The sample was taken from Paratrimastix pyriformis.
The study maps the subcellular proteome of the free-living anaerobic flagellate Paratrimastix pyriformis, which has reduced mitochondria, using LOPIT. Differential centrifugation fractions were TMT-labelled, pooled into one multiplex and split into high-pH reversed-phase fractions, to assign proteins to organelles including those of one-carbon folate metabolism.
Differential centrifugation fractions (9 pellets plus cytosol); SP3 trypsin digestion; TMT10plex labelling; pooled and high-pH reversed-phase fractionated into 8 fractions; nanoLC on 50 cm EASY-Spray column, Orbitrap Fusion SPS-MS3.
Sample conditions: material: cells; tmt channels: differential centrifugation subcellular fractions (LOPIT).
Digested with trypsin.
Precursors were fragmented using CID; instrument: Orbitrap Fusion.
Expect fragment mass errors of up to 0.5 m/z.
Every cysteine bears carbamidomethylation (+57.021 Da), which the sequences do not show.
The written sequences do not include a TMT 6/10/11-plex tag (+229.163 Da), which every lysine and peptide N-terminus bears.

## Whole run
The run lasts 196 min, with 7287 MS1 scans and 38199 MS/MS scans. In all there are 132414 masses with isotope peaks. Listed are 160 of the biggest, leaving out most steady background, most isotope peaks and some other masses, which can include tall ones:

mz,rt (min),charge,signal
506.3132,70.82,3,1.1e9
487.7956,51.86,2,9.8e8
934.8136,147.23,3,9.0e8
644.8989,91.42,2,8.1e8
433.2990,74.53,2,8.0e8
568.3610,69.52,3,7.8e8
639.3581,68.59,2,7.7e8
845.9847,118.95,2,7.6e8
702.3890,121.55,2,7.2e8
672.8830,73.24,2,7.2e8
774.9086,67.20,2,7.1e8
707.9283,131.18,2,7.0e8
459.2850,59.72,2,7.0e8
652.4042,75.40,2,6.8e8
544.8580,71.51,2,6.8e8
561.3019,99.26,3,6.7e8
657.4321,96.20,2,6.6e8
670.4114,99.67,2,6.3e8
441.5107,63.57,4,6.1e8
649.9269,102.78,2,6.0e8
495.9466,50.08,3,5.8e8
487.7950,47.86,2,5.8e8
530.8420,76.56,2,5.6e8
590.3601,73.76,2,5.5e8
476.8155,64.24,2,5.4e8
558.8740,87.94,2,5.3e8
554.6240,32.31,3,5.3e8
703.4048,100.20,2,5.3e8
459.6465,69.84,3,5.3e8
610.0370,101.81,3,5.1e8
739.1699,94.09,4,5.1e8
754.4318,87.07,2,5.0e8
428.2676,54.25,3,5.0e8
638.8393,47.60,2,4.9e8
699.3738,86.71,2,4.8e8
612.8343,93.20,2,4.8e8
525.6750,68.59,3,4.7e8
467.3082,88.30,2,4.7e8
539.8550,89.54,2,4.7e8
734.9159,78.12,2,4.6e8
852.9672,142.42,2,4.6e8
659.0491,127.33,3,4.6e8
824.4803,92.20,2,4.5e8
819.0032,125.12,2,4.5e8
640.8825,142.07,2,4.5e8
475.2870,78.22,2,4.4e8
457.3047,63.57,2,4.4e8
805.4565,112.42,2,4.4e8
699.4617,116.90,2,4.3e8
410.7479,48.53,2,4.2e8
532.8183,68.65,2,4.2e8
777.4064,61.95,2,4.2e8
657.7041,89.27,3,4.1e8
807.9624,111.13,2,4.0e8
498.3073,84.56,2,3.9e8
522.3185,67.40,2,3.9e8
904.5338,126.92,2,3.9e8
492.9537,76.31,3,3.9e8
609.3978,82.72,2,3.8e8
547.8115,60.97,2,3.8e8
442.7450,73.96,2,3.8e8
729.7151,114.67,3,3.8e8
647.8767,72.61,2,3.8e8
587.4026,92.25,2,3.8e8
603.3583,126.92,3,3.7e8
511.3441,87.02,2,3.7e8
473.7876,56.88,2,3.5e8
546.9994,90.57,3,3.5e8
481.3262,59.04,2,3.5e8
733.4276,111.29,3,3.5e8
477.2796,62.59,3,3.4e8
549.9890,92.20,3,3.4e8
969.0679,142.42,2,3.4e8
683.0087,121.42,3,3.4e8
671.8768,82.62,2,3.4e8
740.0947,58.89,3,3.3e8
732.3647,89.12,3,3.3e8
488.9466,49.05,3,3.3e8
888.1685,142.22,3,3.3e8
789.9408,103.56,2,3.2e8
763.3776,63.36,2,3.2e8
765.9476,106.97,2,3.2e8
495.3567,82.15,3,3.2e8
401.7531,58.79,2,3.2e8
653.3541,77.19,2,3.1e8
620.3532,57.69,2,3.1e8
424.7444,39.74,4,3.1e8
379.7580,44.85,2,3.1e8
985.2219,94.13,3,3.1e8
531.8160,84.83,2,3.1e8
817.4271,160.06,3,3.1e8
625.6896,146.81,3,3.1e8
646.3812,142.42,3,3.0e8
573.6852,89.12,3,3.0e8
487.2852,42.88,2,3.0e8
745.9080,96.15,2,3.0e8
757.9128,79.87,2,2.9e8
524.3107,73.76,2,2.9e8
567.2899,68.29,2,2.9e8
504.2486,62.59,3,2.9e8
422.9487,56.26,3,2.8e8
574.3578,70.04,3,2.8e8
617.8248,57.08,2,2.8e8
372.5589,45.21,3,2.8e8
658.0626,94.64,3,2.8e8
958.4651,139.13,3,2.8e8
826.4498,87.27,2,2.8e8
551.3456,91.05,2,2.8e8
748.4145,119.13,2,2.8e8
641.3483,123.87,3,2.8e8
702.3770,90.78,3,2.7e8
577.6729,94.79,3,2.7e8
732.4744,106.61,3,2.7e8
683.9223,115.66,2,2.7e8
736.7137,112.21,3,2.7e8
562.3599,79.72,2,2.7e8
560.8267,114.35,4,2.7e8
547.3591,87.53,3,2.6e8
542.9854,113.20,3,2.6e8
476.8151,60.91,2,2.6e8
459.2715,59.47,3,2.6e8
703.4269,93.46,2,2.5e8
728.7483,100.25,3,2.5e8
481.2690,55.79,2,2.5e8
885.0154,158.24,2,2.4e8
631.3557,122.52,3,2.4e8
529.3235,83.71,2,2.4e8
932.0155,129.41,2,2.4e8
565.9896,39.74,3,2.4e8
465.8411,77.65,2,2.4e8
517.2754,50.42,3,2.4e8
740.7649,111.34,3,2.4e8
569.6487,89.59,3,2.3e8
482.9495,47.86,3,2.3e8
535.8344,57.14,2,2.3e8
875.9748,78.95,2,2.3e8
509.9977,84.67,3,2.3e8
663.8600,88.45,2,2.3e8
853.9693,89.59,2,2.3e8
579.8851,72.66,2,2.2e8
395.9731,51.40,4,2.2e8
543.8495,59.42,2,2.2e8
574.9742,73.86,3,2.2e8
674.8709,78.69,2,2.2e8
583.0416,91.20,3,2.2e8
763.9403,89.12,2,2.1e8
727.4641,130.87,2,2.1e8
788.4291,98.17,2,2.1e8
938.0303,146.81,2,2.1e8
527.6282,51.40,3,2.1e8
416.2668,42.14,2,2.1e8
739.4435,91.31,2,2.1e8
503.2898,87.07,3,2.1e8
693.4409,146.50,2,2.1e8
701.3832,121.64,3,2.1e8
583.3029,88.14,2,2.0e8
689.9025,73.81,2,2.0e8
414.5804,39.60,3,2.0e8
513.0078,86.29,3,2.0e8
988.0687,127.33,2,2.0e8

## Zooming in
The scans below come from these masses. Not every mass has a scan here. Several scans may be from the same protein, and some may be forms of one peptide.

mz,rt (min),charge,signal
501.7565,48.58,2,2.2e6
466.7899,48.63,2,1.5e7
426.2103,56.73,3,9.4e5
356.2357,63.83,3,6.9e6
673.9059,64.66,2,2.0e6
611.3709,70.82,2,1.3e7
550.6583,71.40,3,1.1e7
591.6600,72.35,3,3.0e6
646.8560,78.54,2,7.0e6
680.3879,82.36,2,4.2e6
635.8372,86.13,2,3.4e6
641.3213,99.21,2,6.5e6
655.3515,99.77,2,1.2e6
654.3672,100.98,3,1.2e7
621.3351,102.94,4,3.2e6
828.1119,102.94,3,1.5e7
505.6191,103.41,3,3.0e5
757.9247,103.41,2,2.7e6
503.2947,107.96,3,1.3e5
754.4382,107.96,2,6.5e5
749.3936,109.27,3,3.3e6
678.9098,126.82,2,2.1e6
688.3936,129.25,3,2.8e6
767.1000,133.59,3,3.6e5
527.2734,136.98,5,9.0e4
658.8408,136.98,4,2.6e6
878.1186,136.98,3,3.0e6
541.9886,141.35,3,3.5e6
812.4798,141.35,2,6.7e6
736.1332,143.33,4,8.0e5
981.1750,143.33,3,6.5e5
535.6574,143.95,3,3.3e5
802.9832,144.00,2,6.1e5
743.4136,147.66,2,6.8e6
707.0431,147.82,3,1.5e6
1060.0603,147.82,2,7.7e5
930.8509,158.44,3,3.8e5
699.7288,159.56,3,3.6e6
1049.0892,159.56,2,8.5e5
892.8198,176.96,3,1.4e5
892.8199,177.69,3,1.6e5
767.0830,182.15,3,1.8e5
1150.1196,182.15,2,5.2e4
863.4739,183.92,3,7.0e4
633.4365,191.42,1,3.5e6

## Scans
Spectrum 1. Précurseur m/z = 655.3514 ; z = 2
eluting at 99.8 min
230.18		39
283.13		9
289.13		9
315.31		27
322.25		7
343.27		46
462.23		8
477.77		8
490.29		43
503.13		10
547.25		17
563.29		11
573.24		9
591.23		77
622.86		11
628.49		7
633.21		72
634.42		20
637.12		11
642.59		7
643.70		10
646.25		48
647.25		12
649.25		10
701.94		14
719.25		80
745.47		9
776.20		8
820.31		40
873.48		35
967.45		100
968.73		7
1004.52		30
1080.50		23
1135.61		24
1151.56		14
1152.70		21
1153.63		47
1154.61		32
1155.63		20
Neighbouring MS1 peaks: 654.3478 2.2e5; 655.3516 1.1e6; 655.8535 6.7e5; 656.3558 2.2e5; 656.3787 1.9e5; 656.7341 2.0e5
Annotated peaks: {"967.45": "y8", "719.25": "y6", "591.23": "b3", "646.25": "precursor-H2O 2+", "343.27": "b1", "490.29": "b2", "820.31": "y7", "873.48": "b6", "1004.52": "b7", "315.31": "a1", "1135.61": "b8", "547.25": "y4-H2O", "563.29": "a3", "283.13": "y4 2+", "573.24": "b3-H2O", "289.13": "y2-NH3", "745.47": "b5", "462.23": "a2"}
Candidate peptides:
1. LFTPGQMMR, high, 98%

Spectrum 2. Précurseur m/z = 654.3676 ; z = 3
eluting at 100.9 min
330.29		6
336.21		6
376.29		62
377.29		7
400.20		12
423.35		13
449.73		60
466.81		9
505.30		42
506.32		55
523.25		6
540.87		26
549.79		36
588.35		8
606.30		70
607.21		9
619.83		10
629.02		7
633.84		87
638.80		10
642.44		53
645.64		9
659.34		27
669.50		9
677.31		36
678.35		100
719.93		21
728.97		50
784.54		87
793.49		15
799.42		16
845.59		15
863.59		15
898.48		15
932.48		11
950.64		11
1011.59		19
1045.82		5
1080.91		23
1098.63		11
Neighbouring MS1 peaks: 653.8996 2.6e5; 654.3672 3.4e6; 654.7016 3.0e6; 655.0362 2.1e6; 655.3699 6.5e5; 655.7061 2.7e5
Annotated peaks: {"678.35": "b11 2+", "633.84": "b10-H2O 2+", "784.54": "b13-H2O 2+", "606.30": "y3", "376.29": "y1", "449.73": "b7 2+", "506.32": "b8 2+", "728.97": "b12 2+", "505.30": "y2", "549.79": "b9 2+", "677.31": "y4", "659.34": "y4-H2O", "540.87": "b9-H2O 2+", "719.93": "b12-H2O 2+", "1011.59": "b8", "799.42": "b6", "863.59": "y5", "898.48": "b7", "793.49": "b13 2+", "400.20": "b6 2+", "1098.63": "b9", "932.48": "y6-H2O", "950.64": "y6", "607.21": "y3 13C", "669.50": "b11-H2O 2+", "588.35": "y3-H2O", "377.29": "y1 13C", "336.21": "b5 2+", "330.29": "y4-H2O 2+", "523.25": "y7-H2O 2+"}
Candidate peptides:
1. GGQQAQVLSWATEK, high, 99%

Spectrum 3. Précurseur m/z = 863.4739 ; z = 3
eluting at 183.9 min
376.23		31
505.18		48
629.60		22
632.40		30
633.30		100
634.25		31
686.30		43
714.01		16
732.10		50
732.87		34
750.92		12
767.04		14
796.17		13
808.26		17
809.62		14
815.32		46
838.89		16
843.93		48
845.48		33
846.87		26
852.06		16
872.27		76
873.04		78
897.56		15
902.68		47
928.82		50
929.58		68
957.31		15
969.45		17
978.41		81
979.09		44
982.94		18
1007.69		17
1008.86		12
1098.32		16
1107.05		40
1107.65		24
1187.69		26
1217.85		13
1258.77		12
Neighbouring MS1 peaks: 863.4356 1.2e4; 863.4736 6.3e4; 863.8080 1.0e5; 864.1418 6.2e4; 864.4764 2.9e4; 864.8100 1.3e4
Annotated peaks: {"633.30": "y3", "978.41": "b16 2+", "872.27": "b14 2+ or b6", "928.82": "b15 2+", "732.10": "y4", "843.93": "b13 2+", "505.18": "y2", "902.68": "y6", "815.32": "b5", "686.30": "b10 2+", "1107.05": "b18 2+", "845.48": "y5", "634.25": "y3 13C", "376.23": "y1", "1187.69": "b8", "629.60": "b9 2+", "969.45": "b16-H2O 2+", "808.26": "b12 2+", "1098.32": "b18-H2O 2+", "1258.77": "b9", "750.92": "b11 2+"}
Candidate peptides:
1. LLMEVGWEALEDAGLVQEK, high, 99%

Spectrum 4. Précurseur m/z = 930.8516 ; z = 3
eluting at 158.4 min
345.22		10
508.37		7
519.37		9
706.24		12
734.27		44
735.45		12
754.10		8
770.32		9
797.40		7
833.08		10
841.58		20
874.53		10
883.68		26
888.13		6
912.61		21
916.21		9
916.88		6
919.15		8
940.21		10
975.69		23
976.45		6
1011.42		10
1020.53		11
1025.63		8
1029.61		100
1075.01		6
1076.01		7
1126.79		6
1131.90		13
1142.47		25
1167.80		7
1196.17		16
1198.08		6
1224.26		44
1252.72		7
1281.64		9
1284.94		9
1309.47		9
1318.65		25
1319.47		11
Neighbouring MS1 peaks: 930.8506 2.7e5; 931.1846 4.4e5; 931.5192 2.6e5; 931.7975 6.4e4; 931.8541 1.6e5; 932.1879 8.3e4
Annotated peaks: {"734.27": "b4", "883.68": "b14 2+", "1142.47": "y22 2+", "975.69": "b16 2+", "912.61": "y9", "841.58": "y8", "1131.90": "b19 2+", "735.45": "b4 13C", "874.53": "b14-H2O 2+", "833.08": "b13 2+", "345.22": "b1", "940.21": "b15 2+", "1011.42": "b17 2+", "770.32": "y7", "1284.94": "y13", "519.37": "b6 2+", "754.10": "b11 2+", "1025.63": "y10", "508.37": "b2", "797.40": "b12 2+", "1126.79": "y11", "1075.01": "b18 2+"}
Candidate peptides:
1. DYPEFRPSTALSATIAAQLAGILR, high, 99%

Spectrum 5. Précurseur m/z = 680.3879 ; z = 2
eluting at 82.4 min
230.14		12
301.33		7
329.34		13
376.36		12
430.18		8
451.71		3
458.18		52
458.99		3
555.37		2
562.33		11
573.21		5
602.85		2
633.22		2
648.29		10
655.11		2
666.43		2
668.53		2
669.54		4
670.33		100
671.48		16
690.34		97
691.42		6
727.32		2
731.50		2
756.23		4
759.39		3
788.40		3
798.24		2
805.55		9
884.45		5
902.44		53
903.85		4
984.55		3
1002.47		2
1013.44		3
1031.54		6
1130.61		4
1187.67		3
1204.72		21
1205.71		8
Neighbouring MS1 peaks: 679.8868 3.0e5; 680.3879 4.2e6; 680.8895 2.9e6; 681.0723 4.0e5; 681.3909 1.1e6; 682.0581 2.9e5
Annotated peaks: {"670.33": "b4", "690.34": "y4", "902.44": "y6", "458.18": "b2", "329.34": "b1", "376.36": "y1", "562.33": "y2", "805.55": "y5", "430.18": "a2", "301.33": "a1", "1031.54": "y7", "691.42": "y4 13C", "884.45": "y6-H2O", "1013.44": "y7-H2O", "458.99": "b2 13C", "451.71": "y6 2+", "984.55": "b7", "788.40": "y5-NH3", "727.32": "b5", "798.24": "b6", "633.22": "y3", "555.37": "b3"}
Candidate peptides:
1. VEPN[+0.9840]GAWK, high, 98%

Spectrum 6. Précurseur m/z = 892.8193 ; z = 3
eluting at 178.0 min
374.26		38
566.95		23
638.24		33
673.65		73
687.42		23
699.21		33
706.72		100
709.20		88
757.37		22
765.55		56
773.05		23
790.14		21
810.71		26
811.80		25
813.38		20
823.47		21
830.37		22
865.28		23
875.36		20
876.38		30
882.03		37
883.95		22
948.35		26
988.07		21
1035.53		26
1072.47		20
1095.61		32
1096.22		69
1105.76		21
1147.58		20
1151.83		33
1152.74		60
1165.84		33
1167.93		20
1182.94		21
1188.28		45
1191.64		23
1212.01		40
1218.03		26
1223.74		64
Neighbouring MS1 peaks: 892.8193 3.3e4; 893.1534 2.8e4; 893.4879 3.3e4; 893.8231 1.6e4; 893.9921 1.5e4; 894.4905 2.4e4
Annotated peaks: {"709.20": "b12 2+", "765.55": "b13 2+", "374.26": "y4", "1095.61": "b19 2+", "948.35": "y9", "865.28": "b15 2+", "687.42": "y7", "823.47": "b5", "1167.93": "y23 2+", "1147.58": "y11"}
Candidate peptides:
1. LM[+15.9949]YVAPALIGAALQACTEALAAGR, fairly high, 90%

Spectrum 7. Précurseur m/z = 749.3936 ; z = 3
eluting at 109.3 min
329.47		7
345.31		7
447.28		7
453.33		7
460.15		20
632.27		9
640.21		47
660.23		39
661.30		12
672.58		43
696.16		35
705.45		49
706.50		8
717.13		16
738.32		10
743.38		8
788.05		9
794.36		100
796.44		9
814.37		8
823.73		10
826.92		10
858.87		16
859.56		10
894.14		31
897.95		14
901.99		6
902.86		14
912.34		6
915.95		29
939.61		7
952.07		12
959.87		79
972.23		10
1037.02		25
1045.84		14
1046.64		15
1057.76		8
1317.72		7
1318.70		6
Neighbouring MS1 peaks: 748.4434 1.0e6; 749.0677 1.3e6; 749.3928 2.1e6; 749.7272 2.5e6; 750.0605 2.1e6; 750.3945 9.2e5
Annotated peaks: {"794.36": "y14 2+", "672.58": "y6", "660.23": "b4", "894.14": "y16 2+", "915.95": "b15 2+", "1037.02": "b17 2+", "460.15": "b2", "858.87": "b14 2+ or y15 2+", "717.13": "b10 2+", "661.30": "b4 13C", "972.23": "b16 2+", "823.73": "b13 2+", "796.44": "y8-H2O", "632.27": "a4", "788.05": "b12 2+", "743.38": "y7", "814.37": "y8", "1317.72": "y12", "345.31": "b1", "912.34": "b6-NH3", "1318.70": "y12 13C"}
Candidate peptides:
1. DDAELRPYNEAAAALLER, high, 99%

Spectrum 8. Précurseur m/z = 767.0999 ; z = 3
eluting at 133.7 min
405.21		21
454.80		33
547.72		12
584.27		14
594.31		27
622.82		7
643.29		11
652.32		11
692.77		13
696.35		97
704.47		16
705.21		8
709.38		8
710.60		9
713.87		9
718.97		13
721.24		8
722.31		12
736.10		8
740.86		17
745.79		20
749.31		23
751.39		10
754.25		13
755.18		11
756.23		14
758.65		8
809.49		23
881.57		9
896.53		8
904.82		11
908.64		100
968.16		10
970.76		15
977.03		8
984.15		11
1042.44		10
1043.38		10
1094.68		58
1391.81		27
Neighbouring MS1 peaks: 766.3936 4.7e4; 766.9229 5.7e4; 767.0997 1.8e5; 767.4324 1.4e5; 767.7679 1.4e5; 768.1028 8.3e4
Annotated peaks: {"908.64": "b8", "696.35": "y13 2+", "1094.68": "y10", "454.80": "b8 2+", "1391.81": "y13", "809.49": "b7 or b15 2+", "745.79": "y14 2+", "584.27": "b4", "547.72": "y10 2+", "652.32": "b12 2+", "968.16": "b18-H2O 2+", "751.39": "y7-H2O", "710.60": "a6", "709.38": "b13 2+", "977.03": "b18 2+"}
Candidate peptides:
1. AIVAPGAVPSLPDLSYTATAR, low, 60%

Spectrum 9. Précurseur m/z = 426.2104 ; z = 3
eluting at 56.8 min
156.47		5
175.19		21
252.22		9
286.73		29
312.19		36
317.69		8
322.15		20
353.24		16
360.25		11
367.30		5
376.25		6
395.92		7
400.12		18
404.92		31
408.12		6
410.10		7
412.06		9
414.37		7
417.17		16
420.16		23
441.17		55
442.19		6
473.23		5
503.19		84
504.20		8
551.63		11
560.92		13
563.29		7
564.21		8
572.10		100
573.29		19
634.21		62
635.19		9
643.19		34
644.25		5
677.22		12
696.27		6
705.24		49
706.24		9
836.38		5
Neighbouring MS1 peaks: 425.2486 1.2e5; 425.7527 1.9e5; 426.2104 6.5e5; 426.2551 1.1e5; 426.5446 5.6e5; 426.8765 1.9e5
Annotated peaks: {"572.10": "y4", "503.19": "b2", "634.21": "b3", "441.17": "y3", "705.24": "b4", "312.19": "y2 or y7 3+", "643.19": "y5", "286.73": "y4 2+", "420.16": "precursor-H2O 3+", "175.19": "y1", "322.15": "y5 2+", "573.29": "y4 13C", "353.24": "b4 2+", "551.63": "b7 2+", "635.19": "b3 13C", "706.24": "b4 13C", "252.22": "b2 2+", "317.69": "b3 2+", "504.20": "b2 13C", "442.19": "y3 13C", "156.47": "y2 2+", "644.25": "y5 13C", "836.38": "b5"}
Candidate peptides:
1. LCMAMEHR, high, 99%

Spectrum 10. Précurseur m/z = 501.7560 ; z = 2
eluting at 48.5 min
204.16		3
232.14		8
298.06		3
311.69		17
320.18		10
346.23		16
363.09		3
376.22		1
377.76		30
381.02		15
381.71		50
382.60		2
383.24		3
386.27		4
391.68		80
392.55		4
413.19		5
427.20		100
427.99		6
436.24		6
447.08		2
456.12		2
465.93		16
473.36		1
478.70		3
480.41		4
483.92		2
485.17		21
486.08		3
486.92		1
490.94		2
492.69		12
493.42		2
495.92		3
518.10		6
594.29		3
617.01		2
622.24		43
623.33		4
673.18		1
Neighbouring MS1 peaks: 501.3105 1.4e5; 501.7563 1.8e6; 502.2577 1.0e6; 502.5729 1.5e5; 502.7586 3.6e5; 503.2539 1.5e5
Annotated peaks: {"427.20": "b6 2+", "391.68": "b5 2+", "622.24": "b4", "485.17": "b3", "311.69": "b4 2+", "381.02": "y3", "492.69": "precursor-H2O 2+", "518.10": "y4", "386.27": "b2", "623.33": "b4 13C", "363.09": "y3-H2O", "594.29": "a4", "486.08": "b3 13C"}
Candidate peptides:
1. GVVHCAM, fairly high, 95%

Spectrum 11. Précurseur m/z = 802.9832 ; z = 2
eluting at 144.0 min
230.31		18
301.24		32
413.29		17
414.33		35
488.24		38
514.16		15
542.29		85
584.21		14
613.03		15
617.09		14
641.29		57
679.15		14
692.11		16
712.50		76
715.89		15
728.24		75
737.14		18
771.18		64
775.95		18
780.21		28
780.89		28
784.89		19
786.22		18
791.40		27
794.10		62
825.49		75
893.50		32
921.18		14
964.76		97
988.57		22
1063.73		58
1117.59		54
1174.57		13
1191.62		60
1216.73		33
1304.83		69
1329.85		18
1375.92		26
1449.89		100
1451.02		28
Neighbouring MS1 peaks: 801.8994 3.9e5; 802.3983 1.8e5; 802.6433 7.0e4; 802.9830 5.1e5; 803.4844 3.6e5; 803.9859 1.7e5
Annotated peaks: {"964.76": "y8", "542.29": "b3", "712.50": "b5", "825.49": "b6", "1304.83": "y11", "794.10": "precursor-H2O 2+", "1191.62": "y10", "1063.73": "y9", "641.29": "b4", "1117.59": "b8", "488.24": "y4", "414.33": "b2", "1216.73": "b9", "301.24": "b1", "893.50": "y7", "780.21": "y6", "988.57": "b7", "1329.85": "b10", "514.16": "a3", "617.09": "y5", "1174.57": "y10-NH3"}
Candidate peptides:
1. ALQVALYEVLTR, high, 99%

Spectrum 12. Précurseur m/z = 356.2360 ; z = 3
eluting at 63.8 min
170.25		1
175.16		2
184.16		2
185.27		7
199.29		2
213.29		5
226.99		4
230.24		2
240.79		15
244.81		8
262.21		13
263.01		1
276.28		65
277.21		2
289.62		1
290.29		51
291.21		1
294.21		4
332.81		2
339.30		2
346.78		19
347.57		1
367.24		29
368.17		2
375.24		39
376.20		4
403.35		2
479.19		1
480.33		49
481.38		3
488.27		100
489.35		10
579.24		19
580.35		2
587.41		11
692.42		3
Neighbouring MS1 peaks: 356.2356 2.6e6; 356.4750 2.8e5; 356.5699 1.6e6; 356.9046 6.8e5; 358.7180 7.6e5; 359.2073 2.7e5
Annotated peaks: {"488.27": "y4", "290.29": "b3 2+", "480.33": "b2", "375.24": "y3", "367.24": "b1", "346.78": "b4 2+", "579.24": "b3", "240.79": "b2 2+", "262.21": "y2", "587.41": "y5", "489.35": "y4 13C", "244.81": "y4 2+", "294.21": "y5 2+", "376.20": "y3 13C", "481.38": "b2 13C", "692.42": "b4", "403.35": "b5 2+", "368.17": "b1 13C", "580.35": "b3 13C"}
Candidate peptides:
1. HLVLLSR, high, 99%

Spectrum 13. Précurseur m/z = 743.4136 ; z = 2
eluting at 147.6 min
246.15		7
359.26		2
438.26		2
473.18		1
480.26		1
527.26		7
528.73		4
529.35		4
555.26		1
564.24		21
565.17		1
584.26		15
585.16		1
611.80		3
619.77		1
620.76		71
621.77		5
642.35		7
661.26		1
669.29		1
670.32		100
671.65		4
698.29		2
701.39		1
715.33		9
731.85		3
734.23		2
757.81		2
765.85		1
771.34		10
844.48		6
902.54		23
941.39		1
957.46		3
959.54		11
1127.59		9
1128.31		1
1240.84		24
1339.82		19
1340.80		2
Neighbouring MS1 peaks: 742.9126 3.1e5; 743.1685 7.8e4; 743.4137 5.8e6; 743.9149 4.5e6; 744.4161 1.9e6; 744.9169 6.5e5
Annotated peaks: {"1240.84": "b10", "902.54": "b6", "1339.82": "b11", "584.26": "y6", "959.54": "b7", "771.34": "b5", "1127.59": "b9", "715.33": "y7", "642.35": "b4", "246.15": "y2", "527.26": "y5", "844.48": "y8", "529.35": "b3", "957.46": "y9", "359.26": "y3", "1340.80": "b11 13C", "585.16": "y6 13C"}
Candidate peptides:
1. DAILEMGPALVQ, high, 99%

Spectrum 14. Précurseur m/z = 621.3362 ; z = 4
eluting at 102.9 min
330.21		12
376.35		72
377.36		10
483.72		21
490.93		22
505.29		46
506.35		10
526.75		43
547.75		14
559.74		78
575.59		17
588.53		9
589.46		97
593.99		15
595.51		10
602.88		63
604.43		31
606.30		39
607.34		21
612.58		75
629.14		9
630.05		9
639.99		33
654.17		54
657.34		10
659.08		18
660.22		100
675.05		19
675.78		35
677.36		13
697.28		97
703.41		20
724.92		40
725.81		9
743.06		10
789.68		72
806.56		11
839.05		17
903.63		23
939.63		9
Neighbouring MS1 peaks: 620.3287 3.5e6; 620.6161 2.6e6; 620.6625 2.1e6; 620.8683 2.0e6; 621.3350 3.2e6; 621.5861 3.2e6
Annotated peaks: {"789.68": "b13 2+", "376.35": "y1", "602.88": "y9 2+", "505.29": "y2", "724.92": "b12 2+", "606.30": "y3", "675.78": "b11 2+", "639.99": "b10 2+", "604.43": "b9 2+", "903.63": "b15 2+", "490.93": "b7 2+", "839.05": "b14 2+", "547.75": "b8 2+", "677.36": "y4", "806.56": "y5", "743.06": "y12-H2O 2+", "377.36": "y1 13C", "595.51": "b9-H2O 2+", "506.35": "y2 13C"}
Candidate peptides:
1. LHNDDGVNLAAVEVEATEK, high, 99%

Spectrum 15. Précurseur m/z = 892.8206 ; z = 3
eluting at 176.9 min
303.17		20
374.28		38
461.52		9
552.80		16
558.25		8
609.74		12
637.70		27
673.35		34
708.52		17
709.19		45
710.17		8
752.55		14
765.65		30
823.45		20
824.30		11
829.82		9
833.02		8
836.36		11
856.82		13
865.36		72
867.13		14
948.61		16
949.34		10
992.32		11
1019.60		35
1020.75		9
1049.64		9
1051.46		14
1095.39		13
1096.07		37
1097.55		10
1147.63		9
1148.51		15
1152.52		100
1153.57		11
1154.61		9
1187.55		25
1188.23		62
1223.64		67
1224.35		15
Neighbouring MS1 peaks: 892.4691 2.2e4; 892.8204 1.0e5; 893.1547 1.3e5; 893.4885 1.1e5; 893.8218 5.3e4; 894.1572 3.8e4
Same precursor as scan 6. The peaks in common include that scan's b5, b12 2+, b13 2+, b15 2+, b19 2+, y4, y9 and y11.
Annotated peaks: {"1152.52": "b20 2+", "865.36": "b15 2+", "1223.64": "b22 2+", "709.19": "b12 2+", "374.28": "y4", "1096.07": "b19 2+", "1019.60": "y10", "765.65": "b13 2+", "1187.55": "b21 2+", "303.17": "y3", "823.45": "b5", "948.61": "y9", "752.55": "b4", "824.30": "b5 13C", "829.82": "b14 2+", "1147.63": "y11", "1020.75": "y10 13C", "558.25": "y6"}
Candidate peptides:
1. LM[+15.9949]YVAPALIGAALQACTEALAAGR, fairly high, 90%

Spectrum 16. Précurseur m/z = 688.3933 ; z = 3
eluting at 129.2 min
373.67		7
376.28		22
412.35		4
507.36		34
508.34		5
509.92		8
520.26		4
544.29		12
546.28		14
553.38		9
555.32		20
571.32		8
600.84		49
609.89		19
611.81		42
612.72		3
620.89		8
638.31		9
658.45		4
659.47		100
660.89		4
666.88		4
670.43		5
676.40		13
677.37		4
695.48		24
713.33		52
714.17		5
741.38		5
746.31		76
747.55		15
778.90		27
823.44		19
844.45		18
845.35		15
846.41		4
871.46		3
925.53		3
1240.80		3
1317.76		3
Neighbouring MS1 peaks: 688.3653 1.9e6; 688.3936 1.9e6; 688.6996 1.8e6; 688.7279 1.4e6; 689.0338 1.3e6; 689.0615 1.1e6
Annotated peaks: {"713.33": "b12 2+", "611.81": "b10-H2O 2+", "507.36": "y2", "778.90": "b13 2+", "695.48": "y4", "376.28": "y1", "555.32": "b9-H2O 2+", "823.44": "y5", "844.45": "b14 2+", "638.31": "y3", "553.38": "b3-H2O", "571.32": "b3", "620.89": "b10 2+", "741.38": "b5", "508.34": "y2 13C", "412.35": "y5 2+", "1240.80": "b10", "925.53": "b7"}
Candidate peptides:
1. VIEIGPSTTLQGMMK, high, 99%

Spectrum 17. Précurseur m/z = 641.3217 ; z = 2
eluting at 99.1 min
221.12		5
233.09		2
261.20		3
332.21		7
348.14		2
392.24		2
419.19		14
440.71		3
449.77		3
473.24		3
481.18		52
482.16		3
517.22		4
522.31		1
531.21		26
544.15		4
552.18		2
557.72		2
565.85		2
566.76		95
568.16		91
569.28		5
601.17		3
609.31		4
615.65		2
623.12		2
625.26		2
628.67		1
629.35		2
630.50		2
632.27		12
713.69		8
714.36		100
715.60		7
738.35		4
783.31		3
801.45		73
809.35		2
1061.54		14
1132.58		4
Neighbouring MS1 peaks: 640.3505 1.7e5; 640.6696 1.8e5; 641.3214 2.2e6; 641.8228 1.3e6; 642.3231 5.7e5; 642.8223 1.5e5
Annotated peaks: {"714.36": "b5", "568.16": "y5", "801.45": "b6", "481.18": "y4", "1061.54": "b8", "632.27": "precursor-H2O 2+", "221.12": "y2", "569.28": "y5 13C", "738.35": "y7", "1132.58": "b9", "544.15": "b3", "473.24": "b2", "482.16": "y4 13C", "601.17": "b4", "783.31": "b6-H2O", "809.35": "y8"}
Candidate peptides:
1. NEAGISPYAM, high, 99%

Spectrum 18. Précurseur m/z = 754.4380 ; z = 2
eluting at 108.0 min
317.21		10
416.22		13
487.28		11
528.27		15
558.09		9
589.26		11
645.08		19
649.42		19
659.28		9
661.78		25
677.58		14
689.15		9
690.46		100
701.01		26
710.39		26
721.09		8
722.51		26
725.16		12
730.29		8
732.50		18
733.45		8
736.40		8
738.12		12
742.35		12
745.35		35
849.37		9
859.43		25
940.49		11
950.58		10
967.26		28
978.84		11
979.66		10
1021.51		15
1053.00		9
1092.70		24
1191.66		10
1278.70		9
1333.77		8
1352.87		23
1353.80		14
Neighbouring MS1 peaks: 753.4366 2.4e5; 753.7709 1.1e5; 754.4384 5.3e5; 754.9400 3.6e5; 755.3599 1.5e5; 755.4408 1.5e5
Annotated peaks: {"745.35": "precursor-H2O 2+", "859.43": "b7", "1092.70": "y10", "649.42": "y5", "1021.51": "y9", "416.22": "b2", "487.28": "b3", "317.21": "b1", "950.58": "y8", "1191.66": "y11", "659.28": "b5", "849.37": "y7", "730.29": "b6", "1333.77": "b11"}
Candidate peptides:
1. SVAATAELTFIR, high, 99%

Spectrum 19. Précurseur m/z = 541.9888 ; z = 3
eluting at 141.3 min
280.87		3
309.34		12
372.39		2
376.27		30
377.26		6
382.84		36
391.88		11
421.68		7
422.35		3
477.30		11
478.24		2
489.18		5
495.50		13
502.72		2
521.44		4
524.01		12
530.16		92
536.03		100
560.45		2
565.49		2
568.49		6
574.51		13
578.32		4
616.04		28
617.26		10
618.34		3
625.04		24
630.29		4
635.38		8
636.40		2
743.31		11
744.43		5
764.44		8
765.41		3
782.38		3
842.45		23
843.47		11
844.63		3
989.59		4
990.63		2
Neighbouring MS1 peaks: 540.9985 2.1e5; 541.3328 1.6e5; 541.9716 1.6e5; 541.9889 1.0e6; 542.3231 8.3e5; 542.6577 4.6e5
Annotated peaks: {"536.03": "precursor-H2O 3+", "382.84": "y5-H2O 2+", "376.27": "y1", "616.04": "b9-H2O 2+", "625.04": "b9 2+", "842.45": "b5", "495.50": "b6 2+", "574.51": "b8 2+", "524.01": "b7 2+", "843.47": "b5 13C", "391.88": "y5 2+", "743.31": "b4", "477.30": "y2", "635.38": "y4", "764.44": "y5-H2O", "421.68": "b5 2+", "377.26": "y1 13C", "744.43": "b4 13C", "578.32": "y3", "630.29": "b3", "989.59": "b6", "782.38": "y5", "990.63": "b6 13C", "478.24": "y2 13C", "636.40": "y4 13C"}
Candidate peptides:
1. WVDLVFGTTK, high, 99%

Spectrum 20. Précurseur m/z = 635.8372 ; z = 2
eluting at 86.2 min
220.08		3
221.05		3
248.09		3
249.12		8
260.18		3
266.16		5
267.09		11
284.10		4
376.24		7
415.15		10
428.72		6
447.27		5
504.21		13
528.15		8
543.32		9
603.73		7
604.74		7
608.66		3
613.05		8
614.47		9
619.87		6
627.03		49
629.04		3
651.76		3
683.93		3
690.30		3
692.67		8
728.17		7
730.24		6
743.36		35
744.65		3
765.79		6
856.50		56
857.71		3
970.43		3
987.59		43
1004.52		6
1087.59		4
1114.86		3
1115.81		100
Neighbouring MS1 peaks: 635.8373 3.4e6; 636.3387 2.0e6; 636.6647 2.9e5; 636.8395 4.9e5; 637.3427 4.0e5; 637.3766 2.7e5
Annotated peaks: {"627.03": "precursor-H2O 2+", "743.36": "y5", "528.15": "b4", "970.43": "y8"}
Candidate peptides:
1. ALGGWNMHR, medium, 80%

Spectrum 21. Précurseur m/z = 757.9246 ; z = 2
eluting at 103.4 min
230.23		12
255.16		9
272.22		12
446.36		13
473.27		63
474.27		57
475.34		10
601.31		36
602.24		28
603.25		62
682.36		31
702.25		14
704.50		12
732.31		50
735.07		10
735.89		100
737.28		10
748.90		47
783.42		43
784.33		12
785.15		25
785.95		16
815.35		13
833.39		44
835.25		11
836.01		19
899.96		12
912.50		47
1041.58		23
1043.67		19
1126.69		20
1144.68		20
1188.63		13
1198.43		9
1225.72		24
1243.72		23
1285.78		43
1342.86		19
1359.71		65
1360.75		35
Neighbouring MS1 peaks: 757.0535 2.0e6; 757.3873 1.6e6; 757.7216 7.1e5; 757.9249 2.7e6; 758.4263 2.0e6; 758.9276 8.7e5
Annotated peaks: {"603.25": "b3", "732.31": "b4", "748.90": "precursor-H2O 2+", "912.50": "y8", "833.39": "b5", "783.42": "y7", "682.36": "y6", "1225.72": "b9-H2O", "1243.72": "b9", "1041.58": "y9", "1144.68": "b8", "1043.67": "b7", "446.36": "a2", "815.35": "b5-H2O", "1188.63": "y10", "704.50": "a4", "784.33": "y7 13C", "272.22": "y2", "255.16": "y2-NH3"}
Candidate peptides:
1. PFEETPLTVPR, high, 99%

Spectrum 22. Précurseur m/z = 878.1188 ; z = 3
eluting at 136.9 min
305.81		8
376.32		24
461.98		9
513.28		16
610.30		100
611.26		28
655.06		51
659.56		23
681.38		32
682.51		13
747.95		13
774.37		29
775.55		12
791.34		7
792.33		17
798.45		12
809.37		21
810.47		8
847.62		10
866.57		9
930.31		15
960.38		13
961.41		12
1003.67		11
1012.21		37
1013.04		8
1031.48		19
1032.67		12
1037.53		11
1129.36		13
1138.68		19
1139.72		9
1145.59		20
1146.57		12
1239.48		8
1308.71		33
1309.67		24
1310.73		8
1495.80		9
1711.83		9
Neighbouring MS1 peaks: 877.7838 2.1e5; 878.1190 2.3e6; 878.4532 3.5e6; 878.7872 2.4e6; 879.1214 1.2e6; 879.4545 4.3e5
Annotated peaks: {"610.30": "y3", "655.06": "b9 2+", "1012.21": "b15 2+", "1308.71": "b9", "681.38": "y4", "774.37": "b5", "611.26": "y3 13C", "1309.67": "b9 13C", "376.32": "y1", "659.56": "b4", "809.37": "y5", "1145.59": "b8", "1138.68": "y8", "1031.48": "b7", "792.33": "y5-NH3 or y11-H2O 2+", "513.28": "y2", "930.31": "y13 2+", "682.51": "y4 13C", "1129.36": "b17 2+", "747.95": "b10 2+", "960.38": "b6", "1146.57": "b8 13C", "1032.67": "b7 13C", "775.55": "b5 13C", "798.45": "b11 2+", "1037.53": "y7", "1139.72": "y8 13C", "461.98": "y6 2+", "810.47": "y5 13C", "305.81": "y3 2+", "791.34": "y5-H2O"}
Candidate peptides:
1. GCLVDWANYWTDIQAPHK, high, 99%

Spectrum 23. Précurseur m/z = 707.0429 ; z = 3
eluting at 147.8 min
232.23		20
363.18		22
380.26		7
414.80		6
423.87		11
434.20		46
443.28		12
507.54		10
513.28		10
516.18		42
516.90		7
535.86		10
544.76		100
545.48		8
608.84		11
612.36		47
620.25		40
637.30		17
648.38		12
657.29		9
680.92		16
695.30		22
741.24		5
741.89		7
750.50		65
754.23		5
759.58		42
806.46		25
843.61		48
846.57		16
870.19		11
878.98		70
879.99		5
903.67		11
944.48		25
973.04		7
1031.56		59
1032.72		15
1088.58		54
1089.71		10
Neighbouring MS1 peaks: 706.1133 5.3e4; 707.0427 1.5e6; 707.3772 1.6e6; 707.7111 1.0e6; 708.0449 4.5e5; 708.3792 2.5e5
Annotated peaks: {"544.76": "y9 2+ or b9 2+", "878.98": "b14 2+", "750.50": "b12 2+", "1031.56": "y8 or b8", "1088.58": "y9 or b9", "843.61": "b13 2+", "612.36": "b4", "434.20": "y4", "516.18": "y8 2+ or b8 2+", "759.58": "b5", "620.25": "y5", "806.46": "y6", "944.48": "b15 2+", "363.18": "y3", "232.23": "y2", "637.30": "y11 2+", "846.57": "b6", "680.92": "y12 2+", "648.38": "b11-H2O 2+", "608.84": "y10 2+", "903.67": "b7", "870.19": "b14-H2O 2+", "423.87": "b6 2+", "535.86": "b9-H2O 2+ or y9-H2O 2+", "507.54": "b8-H2O 2+ or y8-H2O 2+", "513.28": "b3", "657.29": "b11 2+", "380.26": "b5 2+", "973.04": "b16 2+", "754.23": "y13 2+"}
Candidate peptides:
1. VALVFSGQGPQWWAMGR, high, 99%

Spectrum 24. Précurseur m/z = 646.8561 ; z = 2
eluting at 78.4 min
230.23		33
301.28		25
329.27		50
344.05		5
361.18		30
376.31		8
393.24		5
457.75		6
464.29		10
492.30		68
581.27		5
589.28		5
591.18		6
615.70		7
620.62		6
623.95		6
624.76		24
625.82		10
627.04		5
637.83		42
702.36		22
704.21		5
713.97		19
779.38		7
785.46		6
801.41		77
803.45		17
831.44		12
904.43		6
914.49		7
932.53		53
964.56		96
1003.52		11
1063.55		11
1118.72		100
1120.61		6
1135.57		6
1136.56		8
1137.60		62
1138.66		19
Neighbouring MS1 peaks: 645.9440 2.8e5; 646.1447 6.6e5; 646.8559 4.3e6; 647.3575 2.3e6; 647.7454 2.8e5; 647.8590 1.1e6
Annotated peaks: {"1118.72": "b8", "964.56": "y8", "801.41": "y7", "492.30": "b2", "932.53": "b6", "329.27": "b1", "637.83": "precursor-H2O 2+", "361.18": "y3", "301.28": "a1", "702.36": "b4", "803.45": "b5", "1003.52": "b7", "464.29": "a2", "914.49": "b6-H2O", "785.46": "b5-H2O", "591.18": "y5", "704.21": "y6", "589.28": "b3"}
Candidate peptides:
1. VYPLTEADR, high, 99%

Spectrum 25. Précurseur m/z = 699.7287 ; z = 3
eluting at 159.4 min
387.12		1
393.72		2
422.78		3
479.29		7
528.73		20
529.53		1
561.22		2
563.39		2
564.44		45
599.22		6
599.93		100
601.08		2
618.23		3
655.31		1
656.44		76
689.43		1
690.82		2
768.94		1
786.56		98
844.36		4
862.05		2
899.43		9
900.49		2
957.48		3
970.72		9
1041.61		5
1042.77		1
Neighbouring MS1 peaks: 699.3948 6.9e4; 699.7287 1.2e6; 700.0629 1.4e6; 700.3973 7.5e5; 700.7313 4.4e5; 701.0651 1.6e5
Annotated peaks: {"599.93": "b10 2+", "786.56": "y7", "656.44": "b11 2+", "564.44": "b9 2+", "528.73": "b8 2+", "970.72": "y9", "899.43": "y8", "479.29": "b7 2+", "1041.61": "y10", "844.36": "b6", "422.78": "b6 2+", "957.48": "b7", "618.23": "y5", "561.22": "y4", "900.49": "y8 13C", "1042.77": "y10 13C"}
Candidate peptides:
1. EVFPAALVAALPAGWEAR, high, 99%

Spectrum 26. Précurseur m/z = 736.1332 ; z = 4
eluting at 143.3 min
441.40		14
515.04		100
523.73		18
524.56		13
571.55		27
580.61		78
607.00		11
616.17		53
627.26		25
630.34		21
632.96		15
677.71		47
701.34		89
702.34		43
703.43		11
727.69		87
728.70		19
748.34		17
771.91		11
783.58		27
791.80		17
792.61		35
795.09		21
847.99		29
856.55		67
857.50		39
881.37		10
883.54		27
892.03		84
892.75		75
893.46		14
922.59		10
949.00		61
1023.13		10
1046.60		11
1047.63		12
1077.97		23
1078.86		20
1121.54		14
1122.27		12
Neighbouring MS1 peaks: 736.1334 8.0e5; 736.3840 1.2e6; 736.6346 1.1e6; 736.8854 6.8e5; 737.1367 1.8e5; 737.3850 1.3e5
Annotated peaks: {"701.34": "b5", "727.69": "y12 2+", "892.03": "y15 2+", "856.55": "y14 2+", "702.34": "b5 13C", "630.34": "b4", "795.09": "b13 2+ or y21 3+", "791.80": "y13 2+", "632.96": "y16 3+", "1121.54": "y19 2+", "1046.60": "b8", "881.37": "b15 2+ or b7-H2O", "922.59": "y7"}
Candidate peptides:
1. LDTAAPTFLAEQTTAQMPWVLDHR, fairly high, 90%

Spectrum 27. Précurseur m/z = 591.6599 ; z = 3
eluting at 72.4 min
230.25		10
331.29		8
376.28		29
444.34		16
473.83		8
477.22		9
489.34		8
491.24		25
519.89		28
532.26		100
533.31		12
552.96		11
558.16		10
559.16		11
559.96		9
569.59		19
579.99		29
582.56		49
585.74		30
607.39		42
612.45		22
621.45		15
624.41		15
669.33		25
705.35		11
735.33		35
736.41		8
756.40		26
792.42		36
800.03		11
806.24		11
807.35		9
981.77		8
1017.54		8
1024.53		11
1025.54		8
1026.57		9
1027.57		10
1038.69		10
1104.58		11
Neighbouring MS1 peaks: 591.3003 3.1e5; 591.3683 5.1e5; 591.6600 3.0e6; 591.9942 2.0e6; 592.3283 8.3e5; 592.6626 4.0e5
Annotated peaks: {"532.26": "y4", "607.39": "b3", "792.42": "b5", "735.33": "b4", "585.74": "precursor-H2O 3+", "519.89": "y9 2+", "756.40": "y6", "491.24": "y8 2+", "669.33": "y5", "612.45": "b9-H2O 2+", "444.34": "b2", "621.45": "b9 2+", "533.31": "y4 13C", "552.96": "b8 2+", "800.03": "b12 2+", "1104.58": "b8", "331.29": "b1", "1017.54": "b7", "736.41": "b4 13C"}
Candidate peptides:
1. TLYQGPQSHPIFR, high, 99%

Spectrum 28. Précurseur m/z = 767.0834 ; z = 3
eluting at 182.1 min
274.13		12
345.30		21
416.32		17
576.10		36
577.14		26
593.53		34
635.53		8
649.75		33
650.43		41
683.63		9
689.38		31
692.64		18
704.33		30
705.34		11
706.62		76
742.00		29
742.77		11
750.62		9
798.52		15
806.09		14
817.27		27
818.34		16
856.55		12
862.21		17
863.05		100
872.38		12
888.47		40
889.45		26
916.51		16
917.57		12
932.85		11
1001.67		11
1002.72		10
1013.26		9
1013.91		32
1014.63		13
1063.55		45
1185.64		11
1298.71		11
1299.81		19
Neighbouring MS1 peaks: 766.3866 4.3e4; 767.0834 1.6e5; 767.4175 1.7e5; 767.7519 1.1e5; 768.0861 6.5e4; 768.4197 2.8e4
Annotated peaks: {"706.62": "b11 2+", "1063.55": "b18 2+", "888.47": "y8", "576.10": "y5", "593.53": "b9 2+", "649.75": "b10 2+", "1013.91": "b17 2+", "689.38": "y6", "704.33": "b4", "742.00": "b12 2+", "817.27": "y7", "889.45": "y8 13C", "345.30": "y3", "692.64": "y13 2+", "416.32": "y4", "916.51": "b6", "818.34": "y7 13C", "798.52": "y15 2+", "806.09": "b13 2+", "274.13": "y2", "917.57": "b6 13C", "1298.71": "b10", "1001.67": "y9", "705.34": "b4 13C", "1185.64": "b9"}
Candidate peptides:
1. LFDVPDPDGLLAQICAAVR, high, 99%

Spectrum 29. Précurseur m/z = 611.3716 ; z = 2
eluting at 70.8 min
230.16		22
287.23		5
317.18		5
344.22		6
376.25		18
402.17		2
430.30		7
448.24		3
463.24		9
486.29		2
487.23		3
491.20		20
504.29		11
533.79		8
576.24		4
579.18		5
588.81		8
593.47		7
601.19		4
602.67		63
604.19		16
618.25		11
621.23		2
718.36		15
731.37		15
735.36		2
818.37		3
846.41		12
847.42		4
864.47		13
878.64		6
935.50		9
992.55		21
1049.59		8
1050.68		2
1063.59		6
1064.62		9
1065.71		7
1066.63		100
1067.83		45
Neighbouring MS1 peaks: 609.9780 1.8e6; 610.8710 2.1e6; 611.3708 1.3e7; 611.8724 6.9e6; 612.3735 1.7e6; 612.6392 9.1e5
Annotated peaks: {"602.67": "precursor-H2O 2+", "491.20": "b3", "376.25": "y1", "604.19": "b4", "718.36": "b5", "731.37": "y4", "846.41": "b6", "618.25": "y3", "504.29": "y2", "463.24": "a3", "935.50": "y6", "344.22": "b2", "287.23": "b1", "576.24": "a4", "847.42": "b6 13C", "818.37": "a6", "487.23": "y2-NH3", "486.29": "y2-H2O"}
Candidate peptides:
1. GGFLNQK, high, 99%

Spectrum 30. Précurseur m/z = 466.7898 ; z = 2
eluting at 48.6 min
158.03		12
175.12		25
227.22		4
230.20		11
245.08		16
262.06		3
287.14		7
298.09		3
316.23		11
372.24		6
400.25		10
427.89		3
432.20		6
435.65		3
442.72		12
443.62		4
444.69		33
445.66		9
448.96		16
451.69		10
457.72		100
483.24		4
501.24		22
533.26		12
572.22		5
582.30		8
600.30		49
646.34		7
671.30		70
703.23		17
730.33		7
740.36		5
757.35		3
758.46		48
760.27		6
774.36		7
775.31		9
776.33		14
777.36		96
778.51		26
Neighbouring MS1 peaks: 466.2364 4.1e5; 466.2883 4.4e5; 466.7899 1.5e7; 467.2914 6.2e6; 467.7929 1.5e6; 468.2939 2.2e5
Annotated peaks: {"457.72": "precursor-H2O 2+", "671.30": "b5", "600.30": "b4", "758.46": "b6", "175.12": "y1", "501.24": "b3", "245.08": "y2-NH3", "158.03": "y1-NH3", "533.26": "y5", "400.25": "b2", "582.30": "b4-H2O", "730.33": "a6", "646.34": "y6", "287.14": "b1", "372.24": "a2", "432.20": "y4", "740.36": "b6-H2O", "483.24": "b3-H2O", "262.06": "y2"}
Candidate peptides:
1. GLTVASR, high, 99%

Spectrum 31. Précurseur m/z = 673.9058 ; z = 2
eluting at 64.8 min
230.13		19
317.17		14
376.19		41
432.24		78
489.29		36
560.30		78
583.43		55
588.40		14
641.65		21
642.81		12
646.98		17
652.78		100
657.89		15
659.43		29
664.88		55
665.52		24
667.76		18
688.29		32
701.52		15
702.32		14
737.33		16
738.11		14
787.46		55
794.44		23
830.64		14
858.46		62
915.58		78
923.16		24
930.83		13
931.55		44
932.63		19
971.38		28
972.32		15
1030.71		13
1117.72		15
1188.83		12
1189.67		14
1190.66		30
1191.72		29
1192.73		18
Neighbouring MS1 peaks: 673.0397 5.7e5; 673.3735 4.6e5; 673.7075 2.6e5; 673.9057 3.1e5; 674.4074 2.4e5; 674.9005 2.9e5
Annotated peaks: {"432.24": "b2", "915.58": "y7", "560.30": "y3 or b4", "858.46": "y6", "664.88": "precursor-H2O 2+", "787.46": "y5", "376.19": "y1", "489.29": "y2 or b3", "688.29": "b5", "659.43": "y4", "971.38": "b8", "972.32": "b8 13C", "317.17": "b1", "1030.71": "y8"}
Candidate peptides:
1. SDGAQVAIK, high, 99%

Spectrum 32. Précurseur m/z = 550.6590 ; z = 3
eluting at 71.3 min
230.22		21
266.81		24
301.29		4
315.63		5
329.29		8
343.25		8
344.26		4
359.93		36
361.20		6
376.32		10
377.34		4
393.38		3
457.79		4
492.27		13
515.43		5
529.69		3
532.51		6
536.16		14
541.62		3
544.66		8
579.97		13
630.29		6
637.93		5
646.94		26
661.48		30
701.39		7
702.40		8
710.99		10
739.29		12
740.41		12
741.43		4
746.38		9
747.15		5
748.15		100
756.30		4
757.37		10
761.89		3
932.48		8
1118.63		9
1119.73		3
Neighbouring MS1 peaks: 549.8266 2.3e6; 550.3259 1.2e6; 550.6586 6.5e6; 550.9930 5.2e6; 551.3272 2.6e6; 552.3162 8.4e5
Against scan 24, the neutral mass is about 357.26 Da heavier. Shared peaks include that scan's b1, b2, b4, b6 and b8.
Annotated peaks: {"359.93": "y4 2+", "661.48": "y9 2+", "266.81": "y2 2+", "492.27": "b2", "579.97": "y8 2+", "376.32": "y1", "1118.63": "b8", "544.66": "precursor-H2O 3+", "702.40": "b4", "932.48": "b6", "329.29": "b1", "701.39": "y4-NH3", "532.51": "y2", "630.29": "y3-NH3", "637.93": "b9 2+", "515.43": "y2-NH3", "457.79": "b6-H2O 2+", "301.29": "a1", "1119.73": "b8 13C", "393.38": "b5-H2O 2+"}
Candidate peptides:
1. VYPLTEADRK, high, 99%

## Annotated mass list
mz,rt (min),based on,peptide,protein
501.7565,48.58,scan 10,GVVHCAM,Highly reducing polyketide synthase sdnO (A0ABQ8UFG9)
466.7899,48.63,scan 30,GLTVASR,Highly reducing polyketide synthase sdnO (A0ABQ8UFG9)
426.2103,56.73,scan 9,LCMAMEHR,Highly reducing polyketide synthase sdnO (A0ABQ8UFG9)
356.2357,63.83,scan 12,HLVLLSR,Highly reducing polyketide synthase sdnO (A0ABQ8UFG9)
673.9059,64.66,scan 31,SDGAQVAIK,MAP/microtubule affinity-regulating kinase 3 (A0ABQ8UQG4)
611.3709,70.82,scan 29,GGFLNQK,Highly reducing polyketide synthase sdnO (A0ABQ8UFG9)
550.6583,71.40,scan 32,VYPLTEADRK,Highly reducing polyketide synthase sdnO (A0ABQ8UFG9)
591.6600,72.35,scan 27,TLYQGPQSHPIFR,Highly reducing polyketide synthase sdnO (A0ABQ8UFG9)
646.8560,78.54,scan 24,VYPLTEADR,Highly reducing polyketide synthase sdnO (A0ABQ8UFG9)
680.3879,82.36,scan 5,VEPN[+0.9840]GAWK,Highly reducing polyketide synthase sdnO (A0ABQ8UFG9)
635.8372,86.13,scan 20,ALGGWNMHR (uncertain),"Highly reducing polyketide synthase sdnO (A0ABQ8UFG9), if the peptide is right"
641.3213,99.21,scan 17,NEAGISPYAM,Highly reducing polyketide synthase sdnO (A0ABQ8UFG9)
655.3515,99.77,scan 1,LFTPGQMMR,MAP/microtubule affinity-regulating kinase 3 (A0ABQ8UQG4)
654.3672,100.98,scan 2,GGQQAQVLSWATEK,Highly reducing polyketide synthase sdnO (A0ABQ8UFG9)
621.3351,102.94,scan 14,LHNDDGVNLAAVEVEATEK,Highly reducing polyketide synthase sdnO (A0ABQ8UFG9)
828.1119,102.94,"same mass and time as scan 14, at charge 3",LHNDDGVNLAAVEVEATEK,Highly reducing polyketide synthase sdnO (A0ABQ8UFG9)
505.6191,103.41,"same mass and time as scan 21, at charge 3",PFEETPLTVPR,Highly reducing polyketide synthase sdnO (A0ABQ8UFG9)
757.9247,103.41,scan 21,PFEETPLTVPR,Highly reducing polyketide synthase sdnO (A0ABQ8UFG9)
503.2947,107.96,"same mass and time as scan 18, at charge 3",SVAATAELTFIR,Highly reducing polyketide synthase sdnO (A0ABQ8UFG9)
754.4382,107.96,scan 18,SVAATAELTFIR,Highly reducing polyketide synthase sdnO (A0ABQ8UFG9)
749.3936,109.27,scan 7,DDAELRPYNEAAAALLER,Highly reducing polyketide synthase sdnO (A0ABQ8UFG9)
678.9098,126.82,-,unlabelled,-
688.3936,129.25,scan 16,VIEIGPSTTLQGMMK,Highly reducing polyketide synthase sdnO (A0ABQ8UFG9)
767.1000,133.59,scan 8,AIVAPGAVPSLPDLSYTATAR (uncertain),"Highly reducing polyketide synthase sdnO (A0ABQ8UFG9), if the peptide is right"
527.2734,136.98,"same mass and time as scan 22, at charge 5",GCLVDWANYWTDIQAPHK,Highly reducing polyketide synthase sdnO (A0ABQ8UFG9)
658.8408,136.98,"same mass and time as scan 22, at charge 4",GCLVDWANYWTDIQAPHK,Highly reducing polyketide synthase sdnO (A0ABQ8UFG9)
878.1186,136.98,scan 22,GCLVDWANYWTDIQAPHK,Highly reducing polyketide synthase sdnO (A0ABQ8UFG9)
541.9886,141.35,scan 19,WVDLVFGTTK,Highly reducing polyketide synthase sdnO (A0ABQ8UFG9)
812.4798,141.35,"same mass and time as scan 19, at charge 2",WVDLVFGTTK,Highly reducing polyketide synthase sdnO (A0ABQ8UFG9)
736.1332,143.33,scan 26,LDTAAPTFLAEQTTAQMPWVLDHR,Highly reducing polyketide synthase sdnO (A0ABQ8UFG9)
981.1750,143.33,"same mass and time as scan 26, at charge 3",LDTAAPTFLAEQTTAQMPWVLDHR,Highly reducing polyketide synthase sdnO (A0ABQ8UFG9)
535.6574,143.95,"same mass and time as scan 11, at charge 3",ALQVALYEVLTR,Highly reducing polyketide synthase sdnO (A0ABQ8UFG9)
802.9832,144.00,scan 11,ALQVALYEVLTR,Highly reducing polyketide synthase sdnO (A0ABQ8UFG9)
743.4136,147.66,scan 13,DAILEMGPALVQ,Highly reducing polyketide synthase sdnO (A0ABQ8UFG9)
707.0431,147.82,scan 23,VALVFSGQGPQWWAMGR,Highly reducing polyketide synthase sdnO (A0ABQ8UFG9)
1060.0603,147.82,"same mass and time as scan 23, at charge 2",VALVFSGQGPQWWAMGR,Highly reducing polyketide synthase sdnO (A0ABQ8UFG9)
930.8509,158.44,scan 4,DYPEFRPSTALSATIAAQLAGILR,Highly reducing polyketide synthase sdnO (A0ABQ8UFG9)
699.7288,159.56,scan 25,EVFPAALVAALPAGWEAR,Highly reducing polyketide synthase sdnO (A0ABQ8UFG9)
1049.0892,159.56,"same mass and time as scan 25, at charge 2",EVFPAALVAALPAGWEAR,Highly reducing polyketide synthase sdnO (A0ABQ8UFG9)
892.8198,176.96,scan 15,LM[+15.9949]YVAPALIGAALQACTEALAAGR,Highly reducing polyketide synthase sdnO (A0ABQ8UFG9)
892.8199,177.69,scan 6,LM[+15.9949]YVAPALIGAALQACTEALAAGR,Highly reducing polyketide synthase sdnO (A0ABQ8UFG9)
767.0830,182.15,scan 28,LFDVPDPDGLLAQICAAVR,Highly reducing polyketide synthase sdnO (A0ABQ8UFG9)
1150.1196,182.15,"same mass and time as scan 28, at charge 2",LFDVPDPDGLLAQICAAVR,Highly reducing polyketide synthase sdnO (A0ABQ8UFG9)
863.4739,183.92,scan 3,LLMEVGWEALEDAGLVQEK,Highly reducing polyketide synthase sdnO (A0ABQ8UFG9)
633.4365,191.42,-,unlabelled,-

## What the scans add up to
- Scans 1 and 31: 2 peptides of MAP/microtubule affinity-regulating kinase 3 (PAPYR_3677, A0ABQ8UQG4). These scans cover residues 28-36 and 148-156 of its 441 residues.
- Scans 2, 3, 4, 5, 6, 7, 9, 10, 11, 12, 13, 14, 15, 16, 17, 18, 19, 21, 22, 23, 24, 25, 26, 27, 28, 29, 30 and 32: 27 peptides of Highly reducing polyketide synthase sdnO (PAPYR_8743, A0ABQ8UFG9). These scans cover residues 111-117, 142-160, 411-418, 601-630, 675-686, 962-979, 1017-1040, 1125-1132, 1325-1331, 1465-1483, 1501-1524, 1547-1564, 1691-1700, 1831-1848, 1851-1860, 2355-2378, 2539-2545, 2607-2613, 3162-3173, 3184-3193, 3204-3222, 3291-3301, 3448-3462 and 3472-3497 of its 3497 residues. Scans 8 and 20 may belong here too.